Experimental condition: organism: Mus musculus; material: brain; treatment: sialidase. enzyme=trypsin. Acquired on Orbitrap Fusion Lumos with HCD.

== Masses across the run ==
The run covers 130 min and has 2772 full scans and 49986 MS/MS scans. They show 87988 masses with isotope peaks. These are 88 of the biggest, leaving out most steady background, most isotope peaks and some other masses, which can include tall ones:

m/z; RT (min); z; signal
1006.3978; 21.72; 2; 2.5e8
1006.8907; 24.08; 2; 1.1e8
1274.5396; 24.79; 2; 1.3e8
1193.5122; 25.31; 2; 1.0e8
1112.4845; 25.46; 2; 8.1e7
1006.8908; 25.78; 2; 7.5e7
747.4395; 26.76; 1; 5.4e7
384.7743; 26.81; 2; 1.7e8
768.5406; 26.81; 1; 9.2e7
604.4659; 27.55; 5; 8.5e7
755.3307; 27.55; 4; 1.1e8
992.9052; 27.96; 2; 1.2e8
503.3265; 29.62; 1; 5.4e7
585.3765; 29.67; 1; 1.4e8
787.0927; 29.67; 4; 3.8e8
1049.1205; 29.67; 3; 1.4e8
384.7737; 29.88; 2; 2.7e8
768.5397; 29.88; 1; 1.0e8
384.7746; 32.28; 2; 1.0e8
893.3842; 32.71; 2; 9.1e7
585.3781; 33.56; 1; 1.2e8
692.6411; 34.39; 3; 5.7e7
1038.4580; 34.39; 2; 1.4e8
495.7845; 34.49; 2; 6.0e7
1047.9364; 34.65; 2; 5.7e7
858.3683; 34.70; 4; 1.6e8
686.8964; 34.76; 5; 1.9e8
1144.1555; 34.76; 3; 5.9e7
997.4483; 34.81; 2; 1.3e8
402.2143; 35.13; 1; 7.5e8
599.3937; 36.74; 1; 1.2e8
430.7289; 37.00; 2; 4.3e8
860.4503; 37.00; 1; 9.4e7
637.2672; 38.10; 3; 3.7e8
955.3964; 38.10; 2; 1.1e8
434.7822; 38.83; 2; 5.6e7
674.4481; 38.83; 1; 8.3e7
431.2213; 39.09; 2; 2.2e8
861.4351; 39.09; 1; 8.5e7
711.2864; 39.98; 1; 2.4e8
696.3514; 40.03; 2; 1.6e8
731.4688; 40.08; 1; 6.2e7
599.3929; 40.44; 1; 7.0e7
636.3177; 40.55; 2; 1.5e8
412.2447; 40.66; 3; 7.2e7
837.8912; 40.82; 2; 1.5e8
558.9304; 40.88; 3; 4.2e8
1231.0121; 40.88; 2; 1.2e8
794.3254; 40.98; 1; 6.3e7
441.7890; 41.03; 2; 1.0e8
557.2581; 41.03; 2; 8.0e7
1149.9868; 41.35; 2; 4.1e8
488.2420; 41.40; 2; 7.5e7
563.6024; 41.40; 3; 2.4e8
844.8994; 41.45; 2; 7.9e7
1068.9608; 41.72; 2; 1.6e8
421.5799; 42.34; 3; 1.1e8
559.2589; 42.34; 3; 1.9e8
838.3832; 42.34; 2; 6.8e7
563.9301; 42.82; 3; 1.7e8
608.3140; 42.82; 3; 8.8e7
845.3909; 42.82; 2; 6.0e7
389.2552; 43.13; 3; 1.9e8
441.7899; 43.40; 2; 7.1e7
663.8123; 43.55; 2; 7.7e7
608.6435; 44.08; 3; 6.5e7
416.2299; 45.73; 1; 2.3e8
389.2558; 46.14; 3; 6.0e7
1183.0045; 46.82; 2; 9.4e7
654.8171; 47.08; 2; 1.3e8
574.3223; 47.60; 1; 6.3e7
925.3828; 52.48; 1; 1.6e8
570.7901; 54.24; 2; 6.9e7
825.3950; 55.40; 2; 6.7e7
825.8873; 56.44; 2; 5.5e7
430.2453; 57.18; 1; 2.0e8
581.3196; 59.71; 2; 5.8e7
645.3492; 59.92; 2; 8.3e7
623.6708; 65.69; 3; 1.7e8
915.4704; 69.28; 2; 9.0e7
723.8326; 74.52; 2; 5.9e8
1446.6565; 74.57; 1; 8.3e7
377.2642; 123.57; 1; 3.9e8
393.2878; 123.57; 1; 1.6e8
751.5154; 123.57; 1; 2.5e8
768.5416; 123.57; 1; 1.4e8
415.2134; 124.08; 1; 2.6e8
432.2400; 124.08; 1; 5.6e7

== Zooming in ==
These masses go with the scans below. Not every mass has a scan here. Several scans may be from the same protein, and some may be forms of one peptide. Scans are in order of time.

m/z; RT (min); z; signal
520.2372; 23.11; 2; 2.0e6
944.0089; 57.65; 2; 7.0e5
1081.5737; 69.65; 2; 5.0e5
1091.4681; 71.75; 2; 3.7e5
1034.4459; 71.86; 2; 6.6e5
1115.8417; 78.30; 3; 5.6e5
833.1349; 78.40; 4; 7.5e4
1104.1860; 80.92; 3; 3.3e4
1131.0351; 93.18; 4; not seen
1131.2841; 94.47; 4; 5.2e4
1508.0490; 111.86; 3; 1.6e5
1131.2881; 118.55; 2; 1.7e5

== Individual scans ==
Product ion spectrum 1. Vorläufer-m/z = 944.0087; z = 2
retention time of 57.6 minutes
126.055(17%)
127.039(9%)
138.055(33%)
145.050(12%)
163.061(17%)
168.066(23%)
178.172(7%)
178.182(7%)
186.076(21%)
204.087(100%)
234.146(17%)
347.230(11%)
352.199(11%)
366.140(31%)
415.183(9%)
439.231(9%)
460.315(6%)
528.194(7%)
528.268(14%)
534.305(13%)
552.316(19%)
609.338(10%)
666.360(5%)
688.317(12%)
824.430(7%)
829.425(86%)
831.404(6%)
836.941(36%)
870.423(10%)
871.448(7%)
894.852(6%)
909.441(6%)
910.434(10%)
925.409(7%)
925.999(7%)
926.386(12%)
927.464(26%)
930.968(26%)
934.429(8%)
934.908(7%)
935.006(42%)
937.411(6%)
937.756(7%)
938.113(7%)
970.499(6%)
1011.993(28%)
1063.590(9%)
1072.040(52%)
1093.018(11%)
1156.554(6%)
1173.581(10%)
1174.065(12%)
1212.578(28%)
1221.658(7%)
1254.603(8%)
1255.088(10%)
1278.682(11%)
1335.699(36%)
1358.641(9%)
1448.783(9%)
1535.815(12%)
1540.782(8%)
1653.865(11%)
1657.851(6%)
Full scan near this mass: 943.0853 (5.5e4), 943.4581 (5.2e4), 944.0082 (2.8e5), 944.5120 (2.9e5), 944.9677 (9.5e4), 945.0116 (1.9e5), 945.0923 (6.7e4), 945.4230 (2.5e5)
Shortlist:
  LTHSLGGGTGSGMGTLLISK	50%
  LTHSLGGGTGSGMGTLLLSK	50%
Protein: Tubulin beta-2A chain (Tubb2a, Q7TMM9) (or a close relative)
Fragment ions, assuming the first:
234.146 y2
347.230 y3
460.315 y4
1063.590 y11
1221.658 y13
1278.682 y14
1335.699 y15
1448.783 y16
1535.815 y17
836.941 y18²⁺
352.199 b3
439.231 b4
552.316 b5
609.338 b6
666.360 b7
824.430 b9
1156.554 b13
1540.782 b17
1653.865 b18
534.305 b5-H2O
935.006 prec-H2O²⁺

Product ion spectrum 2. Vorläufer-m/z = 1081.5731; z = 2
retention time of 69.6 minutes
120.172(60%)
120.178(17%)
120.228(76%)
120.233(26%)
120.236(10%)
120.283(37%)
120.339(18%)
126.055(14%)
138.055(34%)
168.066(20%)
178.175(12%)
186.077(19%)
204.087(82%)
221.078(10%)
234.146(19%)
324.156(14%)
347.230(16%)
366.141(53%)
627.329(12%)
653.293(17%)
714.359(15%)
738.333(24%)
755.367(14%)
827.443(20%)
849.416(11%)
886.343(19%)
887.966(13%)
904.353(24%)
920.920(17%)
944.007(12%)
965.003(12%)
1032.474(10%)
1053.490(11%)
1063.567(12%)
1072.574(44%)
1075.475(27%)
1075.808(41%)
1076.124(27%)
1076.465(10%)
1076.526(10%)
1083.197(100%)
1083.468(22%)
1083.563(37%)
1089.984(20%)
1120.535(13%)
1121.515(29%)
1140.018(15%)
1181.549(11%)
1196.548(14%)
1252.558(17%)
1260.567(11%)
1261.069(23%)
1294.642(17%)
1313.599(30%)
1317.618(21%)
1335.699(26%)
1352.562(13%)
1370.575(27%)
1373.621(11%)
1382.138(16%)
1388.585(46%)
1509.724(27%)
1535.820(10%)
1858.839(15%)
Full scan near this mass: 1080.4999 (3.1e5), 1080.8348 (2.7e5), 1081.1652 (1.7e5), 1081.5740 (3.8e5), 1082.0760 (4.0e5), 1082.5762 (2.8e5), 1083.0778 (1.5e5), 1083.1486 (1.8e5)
Shortlist:
  FQLTHSLGGGTGSGMGTLLISK	45%
  FQLTHSLGGGTGSGMGTLLLSK	45%
Protein: Tubulin beta-2A chain (Tubb2a, Q7TMM9) (or a close relative)
Fragment ions, assuming the first:
234.146 y2
347.230 y3
1335.699 y15
1535.820 y17
944.007 y20²⁺
627.329 b5
714.359 b6
827.443 b7
965.003 b20²⁺
1072.574 prec-H2O²⁺

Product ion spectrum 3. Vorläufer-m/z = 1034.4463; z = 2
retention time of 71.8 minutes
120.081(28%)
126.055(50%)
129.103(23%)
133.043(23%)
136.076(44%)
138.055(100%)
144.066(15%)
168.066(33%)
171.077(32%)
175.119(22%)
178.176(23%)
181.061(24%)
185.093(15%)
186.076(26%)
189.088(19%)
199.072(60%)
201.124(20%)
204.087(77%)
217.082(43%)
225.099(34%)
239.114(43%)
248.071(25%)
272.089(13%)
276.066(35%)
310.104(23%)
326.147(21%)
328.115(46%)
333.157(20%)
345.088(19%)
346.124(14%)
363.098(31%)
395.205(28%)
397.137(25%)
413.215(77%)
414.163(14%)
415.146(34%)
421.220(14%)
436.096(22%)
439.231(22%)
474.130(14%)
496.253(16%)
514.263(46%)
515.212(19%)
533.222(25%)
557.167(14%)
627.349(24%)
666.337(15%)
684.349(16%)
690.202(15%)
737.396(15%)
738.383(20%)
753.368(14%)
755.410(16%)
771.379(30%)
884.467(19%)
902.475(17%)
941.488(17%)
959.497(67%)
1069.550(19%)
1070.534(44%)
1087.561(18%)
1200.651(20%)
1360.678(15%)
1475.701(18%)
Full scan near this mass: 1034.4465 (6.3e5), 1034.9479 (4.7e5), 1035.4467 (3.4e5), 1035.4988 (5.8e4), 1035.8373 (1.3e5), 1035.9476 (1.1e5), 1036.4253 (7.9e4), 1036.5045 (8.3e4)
Shortlist:
  ESESC(+57.02)DC(+57.02)LQGFQLTHSLG	99%
Protein: Tubulin beta-2A chain (Tubb2a, Q7TMM9) (or a close relative)
Fragment ions:
413.215 y4
514.263 y5
627.349 y6
755.410 y7
902.475 y8
959.497 y9
1087.561 y10
1200.651 y11
1360.678 y12
1475.701 y13
217.082 b2
346.124 b3
395.205 y4-H2O
496.253 y5-H2O
737.396 y7-H2O
738.383 y7-NH3
884.467 y8-H2O
941.488 y9-H2O
1069.550 y10-H2O
1070.534 y10-NH3
199.072 b2-H2O
328.115 b3-H2O
415.146 b4-H2O
690.202 b6-H2O
189.088 a2
201.124 internal-SL
225.099 internal-HS
239.114 internal-TH
248.071 internal-SC(+57.02)
276.066 internal-C(+57.02)D
326.147 internal-THS
333.157 internal-QGF
345.088 internal-SC(+57.02)D-H2O
363.098 internal-SC(+57.02)D
436.096 internal-C(+57.02)DC(+57.02)
439.231 internal-LTHS
120.081 imm. F
133.043 imm. C(cam)

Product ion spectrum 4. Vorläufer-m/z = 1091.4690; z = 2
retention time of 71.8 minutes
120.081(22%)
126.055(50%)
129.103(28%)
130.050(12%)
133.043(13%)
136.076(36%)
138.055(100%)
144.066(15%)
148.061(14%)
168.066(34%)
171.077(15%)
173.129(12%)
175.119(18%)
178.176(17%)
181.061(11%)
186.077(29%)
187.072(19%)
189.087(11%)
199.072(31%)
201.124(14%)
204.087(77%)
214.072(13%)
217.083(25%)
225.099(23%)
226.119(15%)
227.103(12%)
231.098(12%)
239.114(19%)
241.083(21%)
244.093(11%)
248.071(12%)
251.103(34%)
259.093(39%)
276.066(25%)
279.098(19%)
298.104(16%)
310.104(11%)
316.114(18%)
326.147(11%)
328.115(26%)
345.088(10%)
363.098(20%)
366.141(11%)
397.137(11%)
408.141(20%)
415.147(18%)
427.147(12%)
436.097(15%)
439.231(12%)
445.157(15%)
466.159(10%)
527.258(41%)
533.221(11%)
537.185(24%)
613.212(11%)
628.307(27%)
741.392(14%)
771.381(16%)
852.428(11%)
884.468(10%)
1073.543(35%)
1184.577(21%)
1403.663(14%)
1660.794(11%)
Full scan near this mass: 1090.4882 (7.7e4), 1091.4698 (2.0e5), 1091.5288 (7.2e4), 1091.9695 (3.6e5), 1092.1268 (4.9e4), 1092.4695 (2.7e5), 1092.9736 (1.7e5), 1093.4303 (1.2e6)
Against scan 3, the neutral mass is about 114.05 Da heavier. Recurring here: scan 3's b2. Shifted by that mass: scan 3's y4 to 527.258 (y6 here), y5 to 628.307 (y7 here), y6 to 741.392 (y8 here), y9 to 1073.543 (y11 here).
Shortlist:
  ESESC(+57.02)DC(+57.02)LQGFQLTHSLGGG	90%
Protein: Tubulin beta-2A chain (Tubb2a, Q7TMM9) (or a close relative)
Fragment ions:
527.258 y6
628.307 y7
741.392 y8
1073.543 y11
217.083 b2
852.428 y9-NH3
1184.577 y12-NH3
199.072 b2-H2O
328.115 b3-H2O
415.147 b4-H2O
189.087 a2
326.147 internal-THS
345.088 internal-SC(+57.02)D-H2O
363.098 internal-SC(+57.02)D
436.097 internal-C(+57.02)DC(+57.02)
439.231 internal-LTHS
120.081 imm. F
133.043 imm. C(cam)

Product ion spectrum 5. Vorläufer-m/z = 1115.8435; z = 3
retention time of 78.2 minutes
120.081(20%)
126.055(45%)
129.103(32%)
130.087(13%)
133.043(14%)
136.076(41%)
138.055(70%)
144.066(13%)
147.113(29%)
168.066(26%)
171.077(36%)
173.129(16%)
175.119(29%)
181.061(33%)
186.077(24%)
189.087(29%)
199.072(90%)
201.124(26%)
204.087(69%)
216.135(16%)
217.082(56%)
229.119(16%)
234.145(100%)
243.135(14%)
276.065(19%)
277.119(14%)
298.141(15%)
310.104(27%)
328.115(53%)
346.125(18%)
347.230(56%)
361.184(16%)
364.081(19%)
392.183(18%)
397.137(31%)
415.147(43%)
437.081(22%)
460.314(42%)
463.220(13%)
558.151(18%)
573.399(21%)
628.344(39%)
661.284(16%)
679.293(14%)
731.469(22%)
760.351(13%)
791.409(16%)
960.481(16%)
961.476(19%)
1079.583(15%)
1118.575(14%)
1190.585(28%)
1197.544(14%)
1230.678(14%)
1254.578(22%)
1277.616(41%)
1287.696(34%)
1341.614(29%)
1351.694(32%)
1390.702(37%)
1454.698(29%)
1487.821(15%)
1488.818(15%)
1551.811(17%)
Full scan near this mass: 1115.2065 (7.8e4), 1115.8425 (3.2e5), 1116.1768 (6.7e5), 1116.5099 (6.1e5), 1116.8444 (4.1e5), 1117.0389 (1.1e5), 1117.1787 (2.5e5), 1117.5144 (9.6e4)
Shortlist:
  ESESC(+57.02)DC(+57.02)LQGFQ(+0.98)LTHSLGGGTGSGM(+15.99)GTLLISK via the M+1 peak	60%
  ESESC(+57.02)DC(+57.02)LQ(+0.98)GFQ(+0.98)LTHSLGGGTGSGM(+15.99)GTLLISK	20%
  ESESC(+57.02)DC(+57.02)LQ(+0.98)GFQLTHSLGGGTGSGM(+15.99)GTLLISK via the M+1 peak	5%
Protein: Tubulin beta-2A chain (Tubb2a, Q7TMM9) (or a close relative)
Fragment ions, assuming the first:
147.113 y1
234.145 y2
347.230 y3
460.314 y4
573.399 y5
731.469 y7
1079.583 y11
1351.694 y15
1551.811 y17
1118.575 y23²⁺
217.082 b2
346.125 b3
129.103 y1-H2O
130.087 y1-NH3
216.135 y2-H2O
1230.678 y14-CH4SO
1287.696 y15-CH4SO
199.072 b2-H2O
328.115 b3-H2O
415.147 b4-H2O
189.087 a2
173.129 internal-SL-CO
201.124 internal-SL
243.135 internal-Q(+0.98)L
276.065 internal-C(+57.02)D
277.119 internal-FQ(+0.98)
120.081 imm. F
133.043 imm. C(cam)

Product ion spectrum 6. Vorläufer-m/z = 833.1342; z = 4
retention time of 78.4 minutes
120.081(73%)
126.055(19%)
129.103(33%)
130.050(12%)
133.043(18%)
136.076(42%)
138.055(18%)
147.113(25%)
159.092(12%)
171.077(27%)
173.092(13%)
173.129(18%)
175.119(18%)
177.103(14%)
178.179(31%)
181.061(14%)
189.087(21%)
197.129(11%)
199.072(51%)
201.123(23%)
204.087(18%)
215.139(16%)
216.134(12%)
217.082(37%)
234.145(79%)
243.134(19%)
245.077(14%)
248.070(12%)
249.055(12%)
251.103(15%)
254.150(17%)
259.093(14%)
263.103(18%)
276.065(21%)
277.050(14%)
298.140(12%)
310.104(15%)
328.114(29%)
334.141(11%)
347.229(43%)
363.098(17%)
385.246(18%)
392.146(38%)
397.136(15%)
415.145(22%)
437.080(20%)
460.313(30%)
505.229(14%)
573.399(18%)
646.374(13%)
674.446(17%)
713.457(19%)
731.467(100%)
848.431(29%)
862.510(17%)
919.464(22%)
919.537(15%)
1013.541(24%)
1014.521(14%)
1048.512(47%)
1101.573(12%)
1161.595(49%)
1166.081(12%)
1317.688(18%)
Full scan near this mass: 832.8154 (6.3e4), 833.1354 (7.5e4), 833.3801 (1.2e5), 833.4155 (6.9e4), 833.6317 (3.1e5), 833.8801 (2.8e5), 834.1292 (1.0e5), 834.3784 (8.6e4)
Shortlist:
  ESESC(+57.02)DC(+57.02)LQ(+0.98)GFQ(+0.98)LTHSLGGGTGSGMGTLLISK	35%
  ESESC(+57.02)DC(+57.02)LQ(+0.98)GFQLTHSLGGGTGSGMGTLLISK via the M+1 peak	25%
  ESESC(+57.02)DC(+57.02)LQGFQ(+0.98)LTHSLGGGTGSGMGTLLISK via the M+1 peak	20%
Protein: Tubulin beta-2A chain (Tubb2a, Q7TMM9) (or a close relative), if the peptide is right
Fragment ions, assuming the first:
147.113 y1
234.145 y2
347.229 y3
460.313 y4
573.399 y5
674.446 y6
731.467 y7
862.510 y8
919.537 y9
217.082 b2
129.103 y1-H2O
216.134 y2-H2O
713.457 y7-H2O
1317.688 y15-H2O
1101.573 y23-H2O²⁺
1166.081 y24-H2O²⁺
199.072 b2-H2O
328.114 b3-H2O
415.145 b4-H2O
189.087 a2
173.129 internal-SL-CO
197.129 internal-LT-H2O
201.123 internal-SL
215.139 internal-LT
243.134 internal-LQ(+0.98)
248.070 internal-SC(+57.02)
276.065 internal-C(+57.02)D
334.141 internal-Q(+0.98)GF
363.098 internal-SC(+57.02)D
385.246 internal-GTLL
120.081 imm. F
133.043 imm. C(cam)

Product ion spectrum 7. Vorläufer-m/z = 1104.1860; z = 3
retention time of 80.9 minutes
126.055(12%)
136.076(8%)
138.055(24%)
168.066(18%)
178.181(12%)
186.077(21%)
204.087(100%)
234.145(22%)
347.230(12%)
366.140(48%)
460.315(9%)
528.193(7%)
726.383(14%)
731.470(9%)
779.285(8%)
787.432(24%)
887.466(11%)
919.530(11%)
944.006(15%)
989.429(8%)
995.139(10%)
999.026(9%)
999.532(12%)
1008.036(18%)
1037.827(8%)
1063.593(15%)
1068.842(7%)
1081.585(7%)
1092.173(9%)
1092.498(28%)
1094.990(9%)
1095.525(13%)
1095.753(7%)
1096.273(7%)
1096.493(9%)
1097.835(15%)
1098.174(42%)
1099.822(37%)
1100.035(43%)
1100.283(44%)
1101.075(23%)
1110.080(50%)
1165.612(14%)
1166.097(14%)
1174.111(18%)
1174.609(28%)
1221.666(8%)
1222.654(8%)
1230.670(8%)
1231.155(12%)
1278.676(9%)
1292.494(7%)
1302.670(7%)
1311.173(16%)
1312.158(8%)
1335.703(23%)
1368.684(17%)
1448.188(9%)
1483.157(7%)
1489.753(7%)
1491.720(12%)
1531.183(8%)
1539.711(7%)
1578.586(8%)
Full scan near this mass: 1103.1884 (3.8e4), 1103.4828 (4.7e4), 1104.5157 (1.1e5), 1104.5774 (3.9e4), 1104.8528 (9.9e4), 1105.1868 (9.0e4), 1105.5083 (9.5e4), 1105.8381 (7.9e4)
Shortlist: none found

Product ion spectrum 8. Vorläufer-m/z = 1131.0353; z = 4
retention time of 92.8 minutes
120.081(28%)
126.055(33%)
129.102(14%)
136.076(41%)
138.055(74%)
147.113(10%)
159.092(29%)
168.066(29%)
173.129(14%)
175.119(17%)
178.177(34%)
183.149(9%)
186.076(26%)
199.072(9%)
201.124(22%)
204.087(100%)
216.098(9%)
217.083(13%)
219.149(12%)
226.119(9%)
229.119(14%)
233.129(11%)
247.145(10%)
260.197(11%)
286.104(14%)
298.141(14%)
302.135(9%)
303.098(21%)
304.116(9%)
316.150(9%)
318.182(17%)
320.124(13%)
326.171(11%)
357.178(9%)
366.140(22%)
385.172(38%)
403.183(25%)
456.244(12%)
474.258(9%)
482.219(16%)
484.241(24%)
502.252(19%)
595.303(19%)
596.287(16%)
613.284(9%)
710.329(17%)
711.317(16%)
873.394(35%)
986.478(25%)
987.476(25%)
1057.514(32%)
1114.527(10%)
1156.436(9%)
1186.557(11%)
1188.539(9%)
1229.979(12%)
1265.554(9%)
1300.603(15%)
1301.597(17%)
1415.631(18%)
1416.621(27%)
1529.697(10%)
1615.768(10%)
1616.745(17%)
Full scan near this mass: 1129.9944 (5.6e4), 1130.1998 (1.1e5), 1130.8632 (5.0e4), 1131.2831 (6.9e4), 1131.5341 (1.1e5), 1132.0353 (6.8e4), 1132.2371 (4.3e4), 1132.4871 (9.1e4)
Shortlist:
  VSDTVVEPYNATLSVHQLVENTDETYSIDN(+0.98)EALYDIC(+57.02)FR	30%
  VSDTVVEPYNATLSVHQ(+0.98)LVENTDETYSIDNEALYDIC(+57.02)FR	20%
  VSDTVVEPYN(+0.98)ATLSVHQLVENTDETYSIDNEALYDIC(+57.02)FR	10%
  VSDTVVEPYNATLSVHQLVEN(+0.98)TDETYSIDNEALYDIC(+57.02)FR	10%
Protein: Tubulin beta-2A chain (Tubb2a, Q7TMM9), if the peptide is right
Fragment ions, assuming the first:
175.119 y1
482.219 y3
595.303 y4
710.329 y5
873.394 y6
986.478 y7
1057.514 y8
1186.557 y9
1301.597 y10
1416.621 y11
1529.697 y12
302.135 b3
403.183 b4
502.252 b5
385.172 b4-H2O
484.241 b5-H2O
474.258 a5
286.104 internal-SDT-H2O
298.141 internal-DTV-H2O
304.116 internal-SDT
316.150 internal-DTV
326.171 internal-VEP
456.244 internal-LVEN
120.081 imm. F
136.076 imm. Y
987.476 y7 isotope

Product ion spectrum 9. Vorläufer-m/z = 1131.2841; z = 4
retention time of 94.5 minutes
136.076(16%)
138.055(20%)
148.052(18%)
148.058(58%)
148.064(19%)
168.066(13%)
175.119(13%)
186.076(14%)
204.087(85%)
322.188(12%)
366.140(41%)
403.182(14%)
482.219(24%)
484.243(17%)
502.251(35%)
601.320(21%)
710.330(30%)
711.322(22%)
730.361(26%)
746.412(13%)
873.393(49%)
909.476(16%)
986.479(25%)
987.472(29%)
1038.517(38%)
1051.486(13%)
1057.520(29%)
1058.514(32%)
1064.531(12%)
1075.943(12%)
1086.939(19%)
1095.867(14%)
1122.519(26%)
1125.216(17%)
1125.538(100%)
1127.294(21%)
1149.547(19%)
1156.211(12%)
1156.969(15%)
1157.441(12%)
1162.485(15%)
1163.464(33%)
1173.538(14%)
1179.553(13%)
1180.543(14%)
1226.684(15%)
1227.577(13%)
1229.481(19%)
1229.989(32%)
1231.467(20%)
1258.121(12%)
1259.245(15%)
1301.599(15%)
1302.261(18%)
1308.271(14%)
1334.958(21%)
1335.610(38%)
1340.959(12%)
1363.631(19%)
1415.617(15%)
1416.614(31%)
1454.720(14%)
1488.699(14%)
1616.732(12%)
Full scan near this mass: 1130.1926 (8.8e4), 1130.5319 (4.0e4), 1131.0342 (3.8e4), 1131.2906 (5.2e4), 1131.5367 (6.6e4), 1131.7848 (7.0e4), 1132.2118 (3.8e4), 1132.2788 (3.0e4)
Shortlist:
  VSDTVVEPYNATLSVHQ(+0.98)LVENTDETYSIDN(+0.98)EALYDIC(+57.02)FR	35%
  VSDTVVEPYN(+0.98)ATLSVHQLVENTDETYSIDN(+0.98)EALYDIC(+57.02)FR	25%
  VSDTVVEPYNATLSVHQLVEN(+0.98)TDETYSIDN(+0.98)EALYDIC(+57.02)FR	20%
  VSDTVVEPYNATLSVHQLVEN(+0.98)TDETYSIDNEALYDIC(+57.02)FR via the M+1 peak	5%
Protein: Tubulin beta-2A chain (Tubb2a, Q7TMM9)
Fragment ions, assuming the first:
175.119 y1
322.188 y2
482.219 y3
710.330 y5
873.393 y6
986.479 y7
1057.520 y8
1416.614 y11
1616.732 y13
1340.959 y34³⁺
403.182 b4
502.251 b5
601.320 b6
730.361 b7
484.243 b5-H2O
1363.631 b25-NH3²⁺
1488.699 b27-NH3²⁺
136.076 imm. Y
1058.514 y8 isotope

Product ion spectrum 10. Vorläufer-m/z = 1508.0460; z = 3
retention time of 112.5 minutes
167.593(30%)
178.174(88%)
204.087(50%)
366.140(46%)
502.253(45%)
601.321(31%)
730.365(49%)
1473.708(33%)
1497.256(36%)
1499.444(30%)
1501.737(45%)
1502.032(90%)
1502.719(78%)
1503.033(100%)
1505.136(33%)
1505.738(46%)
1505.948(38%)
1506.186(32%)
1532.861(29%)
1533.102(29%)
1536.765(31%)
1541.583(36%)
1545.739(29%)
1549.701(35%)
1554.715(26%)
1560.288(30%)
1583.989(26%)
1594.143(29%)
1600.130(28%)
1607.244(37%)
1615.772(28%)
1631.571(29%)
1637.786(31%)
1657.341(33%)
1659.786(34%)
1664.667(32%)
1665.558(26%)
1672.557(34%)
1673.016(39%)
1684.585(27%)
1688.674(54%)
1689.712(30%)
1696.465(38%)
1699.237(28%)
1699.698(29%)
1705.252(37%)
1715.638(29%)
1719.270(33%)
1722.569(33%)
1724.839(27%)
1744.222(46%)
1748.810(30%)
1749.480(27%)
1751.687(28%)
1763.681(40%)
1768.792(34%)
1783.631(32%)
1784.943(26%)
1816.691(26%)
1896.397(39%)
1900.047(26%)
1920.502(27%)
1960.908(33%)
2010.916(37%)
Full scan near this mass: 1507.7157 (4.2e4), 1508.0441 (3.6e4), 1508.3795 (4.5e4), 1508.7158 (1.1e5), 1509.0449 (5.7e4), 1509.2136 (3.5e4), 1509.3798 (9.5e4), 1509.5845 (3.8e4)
Shortlist:
  VSDTVVEPYN(+0.98)ATLSVHQLVENTDETYSIDNEALYDIC(+57.02)FR via the M+1 peak	25%
  VSDTVVEPYNATLSVHQ(+0.98)LVENTDETYSIDNEALYDIC(+57.02)FR via the M+1 peak	5%
Protein: Tubulin beta-2A chain (Tubb2a, Q7TMM9), if the peptide is right
Fragment ions, assuming the first:
1615.772 y13
1896.397 y32²⁺
1960.908 y33²⁺
502.253 b5
601.321 b6
730.365 b7
1659.786 b30-NH3²⁺
1502.032 prec-NH3³⁺

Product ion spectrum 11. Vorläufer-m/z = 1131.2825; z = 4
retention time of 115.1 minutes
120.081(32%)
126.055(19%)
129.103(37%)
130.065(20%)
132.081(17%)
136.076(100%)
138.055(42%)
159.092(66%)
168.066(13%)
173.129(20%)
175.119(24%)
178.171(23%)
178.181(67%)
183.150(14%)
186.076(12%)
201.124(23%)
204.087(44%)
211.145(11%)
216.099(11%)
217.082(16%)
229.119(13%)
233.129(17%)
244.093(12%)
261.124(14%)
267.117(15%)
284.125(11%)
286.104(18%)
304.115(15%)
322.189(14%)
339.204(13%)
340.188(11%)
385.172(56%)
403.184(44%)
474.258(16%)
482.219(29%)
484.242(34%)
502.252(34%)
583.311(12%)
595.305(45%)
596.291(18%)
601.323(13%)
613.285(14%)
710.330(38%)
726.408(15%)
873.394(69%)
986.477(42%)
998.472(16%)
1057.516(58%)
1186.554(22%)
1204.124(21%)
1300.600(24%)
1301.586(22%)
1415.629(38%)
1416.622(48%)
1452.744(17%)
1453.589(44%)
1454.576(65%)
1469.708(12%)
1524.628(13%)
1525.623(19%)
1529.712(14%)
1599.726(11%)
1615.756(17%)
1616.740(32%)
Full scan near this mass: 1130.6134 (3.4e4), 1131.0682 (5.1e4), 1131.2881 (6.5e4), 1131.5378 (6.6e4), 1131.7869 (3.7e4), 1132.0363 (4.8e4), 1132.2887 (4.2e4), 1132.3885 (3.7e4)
Shortlist:
  VSDTVVEPYN(+0.98)ATLSVHQLVENTDETYSIDNEALYDIC(+57.02)FR via the M+1 peak	40%
  VSDTVVEPYNATLSVHQ(+0.98)LVENTDETYSIDNEALYDIC(+57.02)FR via the M+1 peak	10%
  VSDTVVEPYNATLSVHQ(+0.98)LVENTDETYSIDN(+0.98)EALYDIC(+57.02)FR	5%
  VSDTVVEPYN(+0.98)ATLSVHQ(+0.98)LVENTDETYSIDNEALYDIC(+57.02)FR	5%
Protein: Tubulin beta-2A chain (Tubb2a, Q7TMM9), if the peptide is right
Fragment ions, assuming the first:
175.119 y1
322.189 y2
482.219 y3
595.305 y4
710.330 y5
873.394 y6
986.477 y7
1057.516 y8
1186.554 y9
1300.600 y10
1415.629 y11
1615.756 y13
403.184 b4
502.252 b5
601.323 b6
284.125 b3-H2O
385.172 b4-H2O
484.242 b5-H2O
583.311 b6-H2O
474.258 a5
173.129 internal-TV-CO
201.124 internal-TV
216.099 internal-NT
217.082 internal-DT
229.119 internal-VE
233.129 internal-PY-CO
244.093 internal-EN
261.124 internal-PY
286.104 internal-SDT-H2O
304.115 internal-SDT
120.081 imm. F
136.076 imm. Y
1416.622 y11 isotope

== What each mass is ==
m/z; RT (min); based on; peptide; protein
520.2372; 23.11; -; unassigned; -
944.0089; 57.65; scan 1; LTHSLGGGTGSGMGTLLISK (I or L uncertain); Tubb2a (or a close relative)
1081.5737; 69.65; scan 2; FQLTHSLGGGTGSGMGTLLISK (I or L uncertain); Tubb2a (or a close relative)
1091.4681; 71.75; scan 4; ESESC(+57.02)DC(+57.02)LQGFQLTHSLGGG; Tubb2a (or a close relative)
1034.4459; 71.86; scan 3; ESESC(+57.02)DC(+57.02)LQGFQLTHSLG; Tubb2a (or a close relative)
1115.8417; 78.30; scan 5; ESESC(+57.02)DC(+57.02)LQGFQ(+0.98)LTHSLGGGTGSGM(+15.99)GTLLISK via the M+1 peak (uncertain); Tubb2a (or a close relative)
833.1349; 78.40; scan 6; ESESC(+57.02)DC(+57.02)LQ(+0.98)GFQ(+0.98)LTHSLGGGTGSGMGTLLISK (only a guess); Tubb2a (or a close relative), if the peptide is right
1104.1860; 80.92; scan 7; unassigned; -
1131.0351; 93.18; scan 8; VSDTVVEPYNATLSVHQLVENTDETYSIDN(+0.98)EALYDIC(+57.02)FR (only a guess); Tubb2a, if the peptide is right
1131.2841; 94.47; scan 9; VSDTVVEPYNATLSVHQ(+0.98)LVENTDETYSIDN(+0.98)EALYDIC(+57.02)FR (modification uncertain); Tubb2a
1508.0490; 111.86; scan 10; VSDTVVEPYN(+0.98)ATLSVHQLVENTDETYSIDNEALYDIC(+57.02)FR via the M+1 peak (only a guess); Tubb2a, if the peptide is right
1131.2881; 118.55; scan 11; VSDTVVEPYN(+0.98)ATLSVHQLVENTDETYSIDNEALYDIC(+57.02)FR via the M+1 peak (only a guess); Tubb2a, if the peptide is right

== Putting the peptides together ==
- Scans 1, 2, 3, 4, 5 and 9: 6 peptides of Tubulin beta-2A chain (Tubb2a, Q7TMM9). These scans cover residues 123-154 and 175-213 of its 445 residues. 5 of the peptides could also come from a close relative. Scans 6, 8, 10 and 11 may belong here too.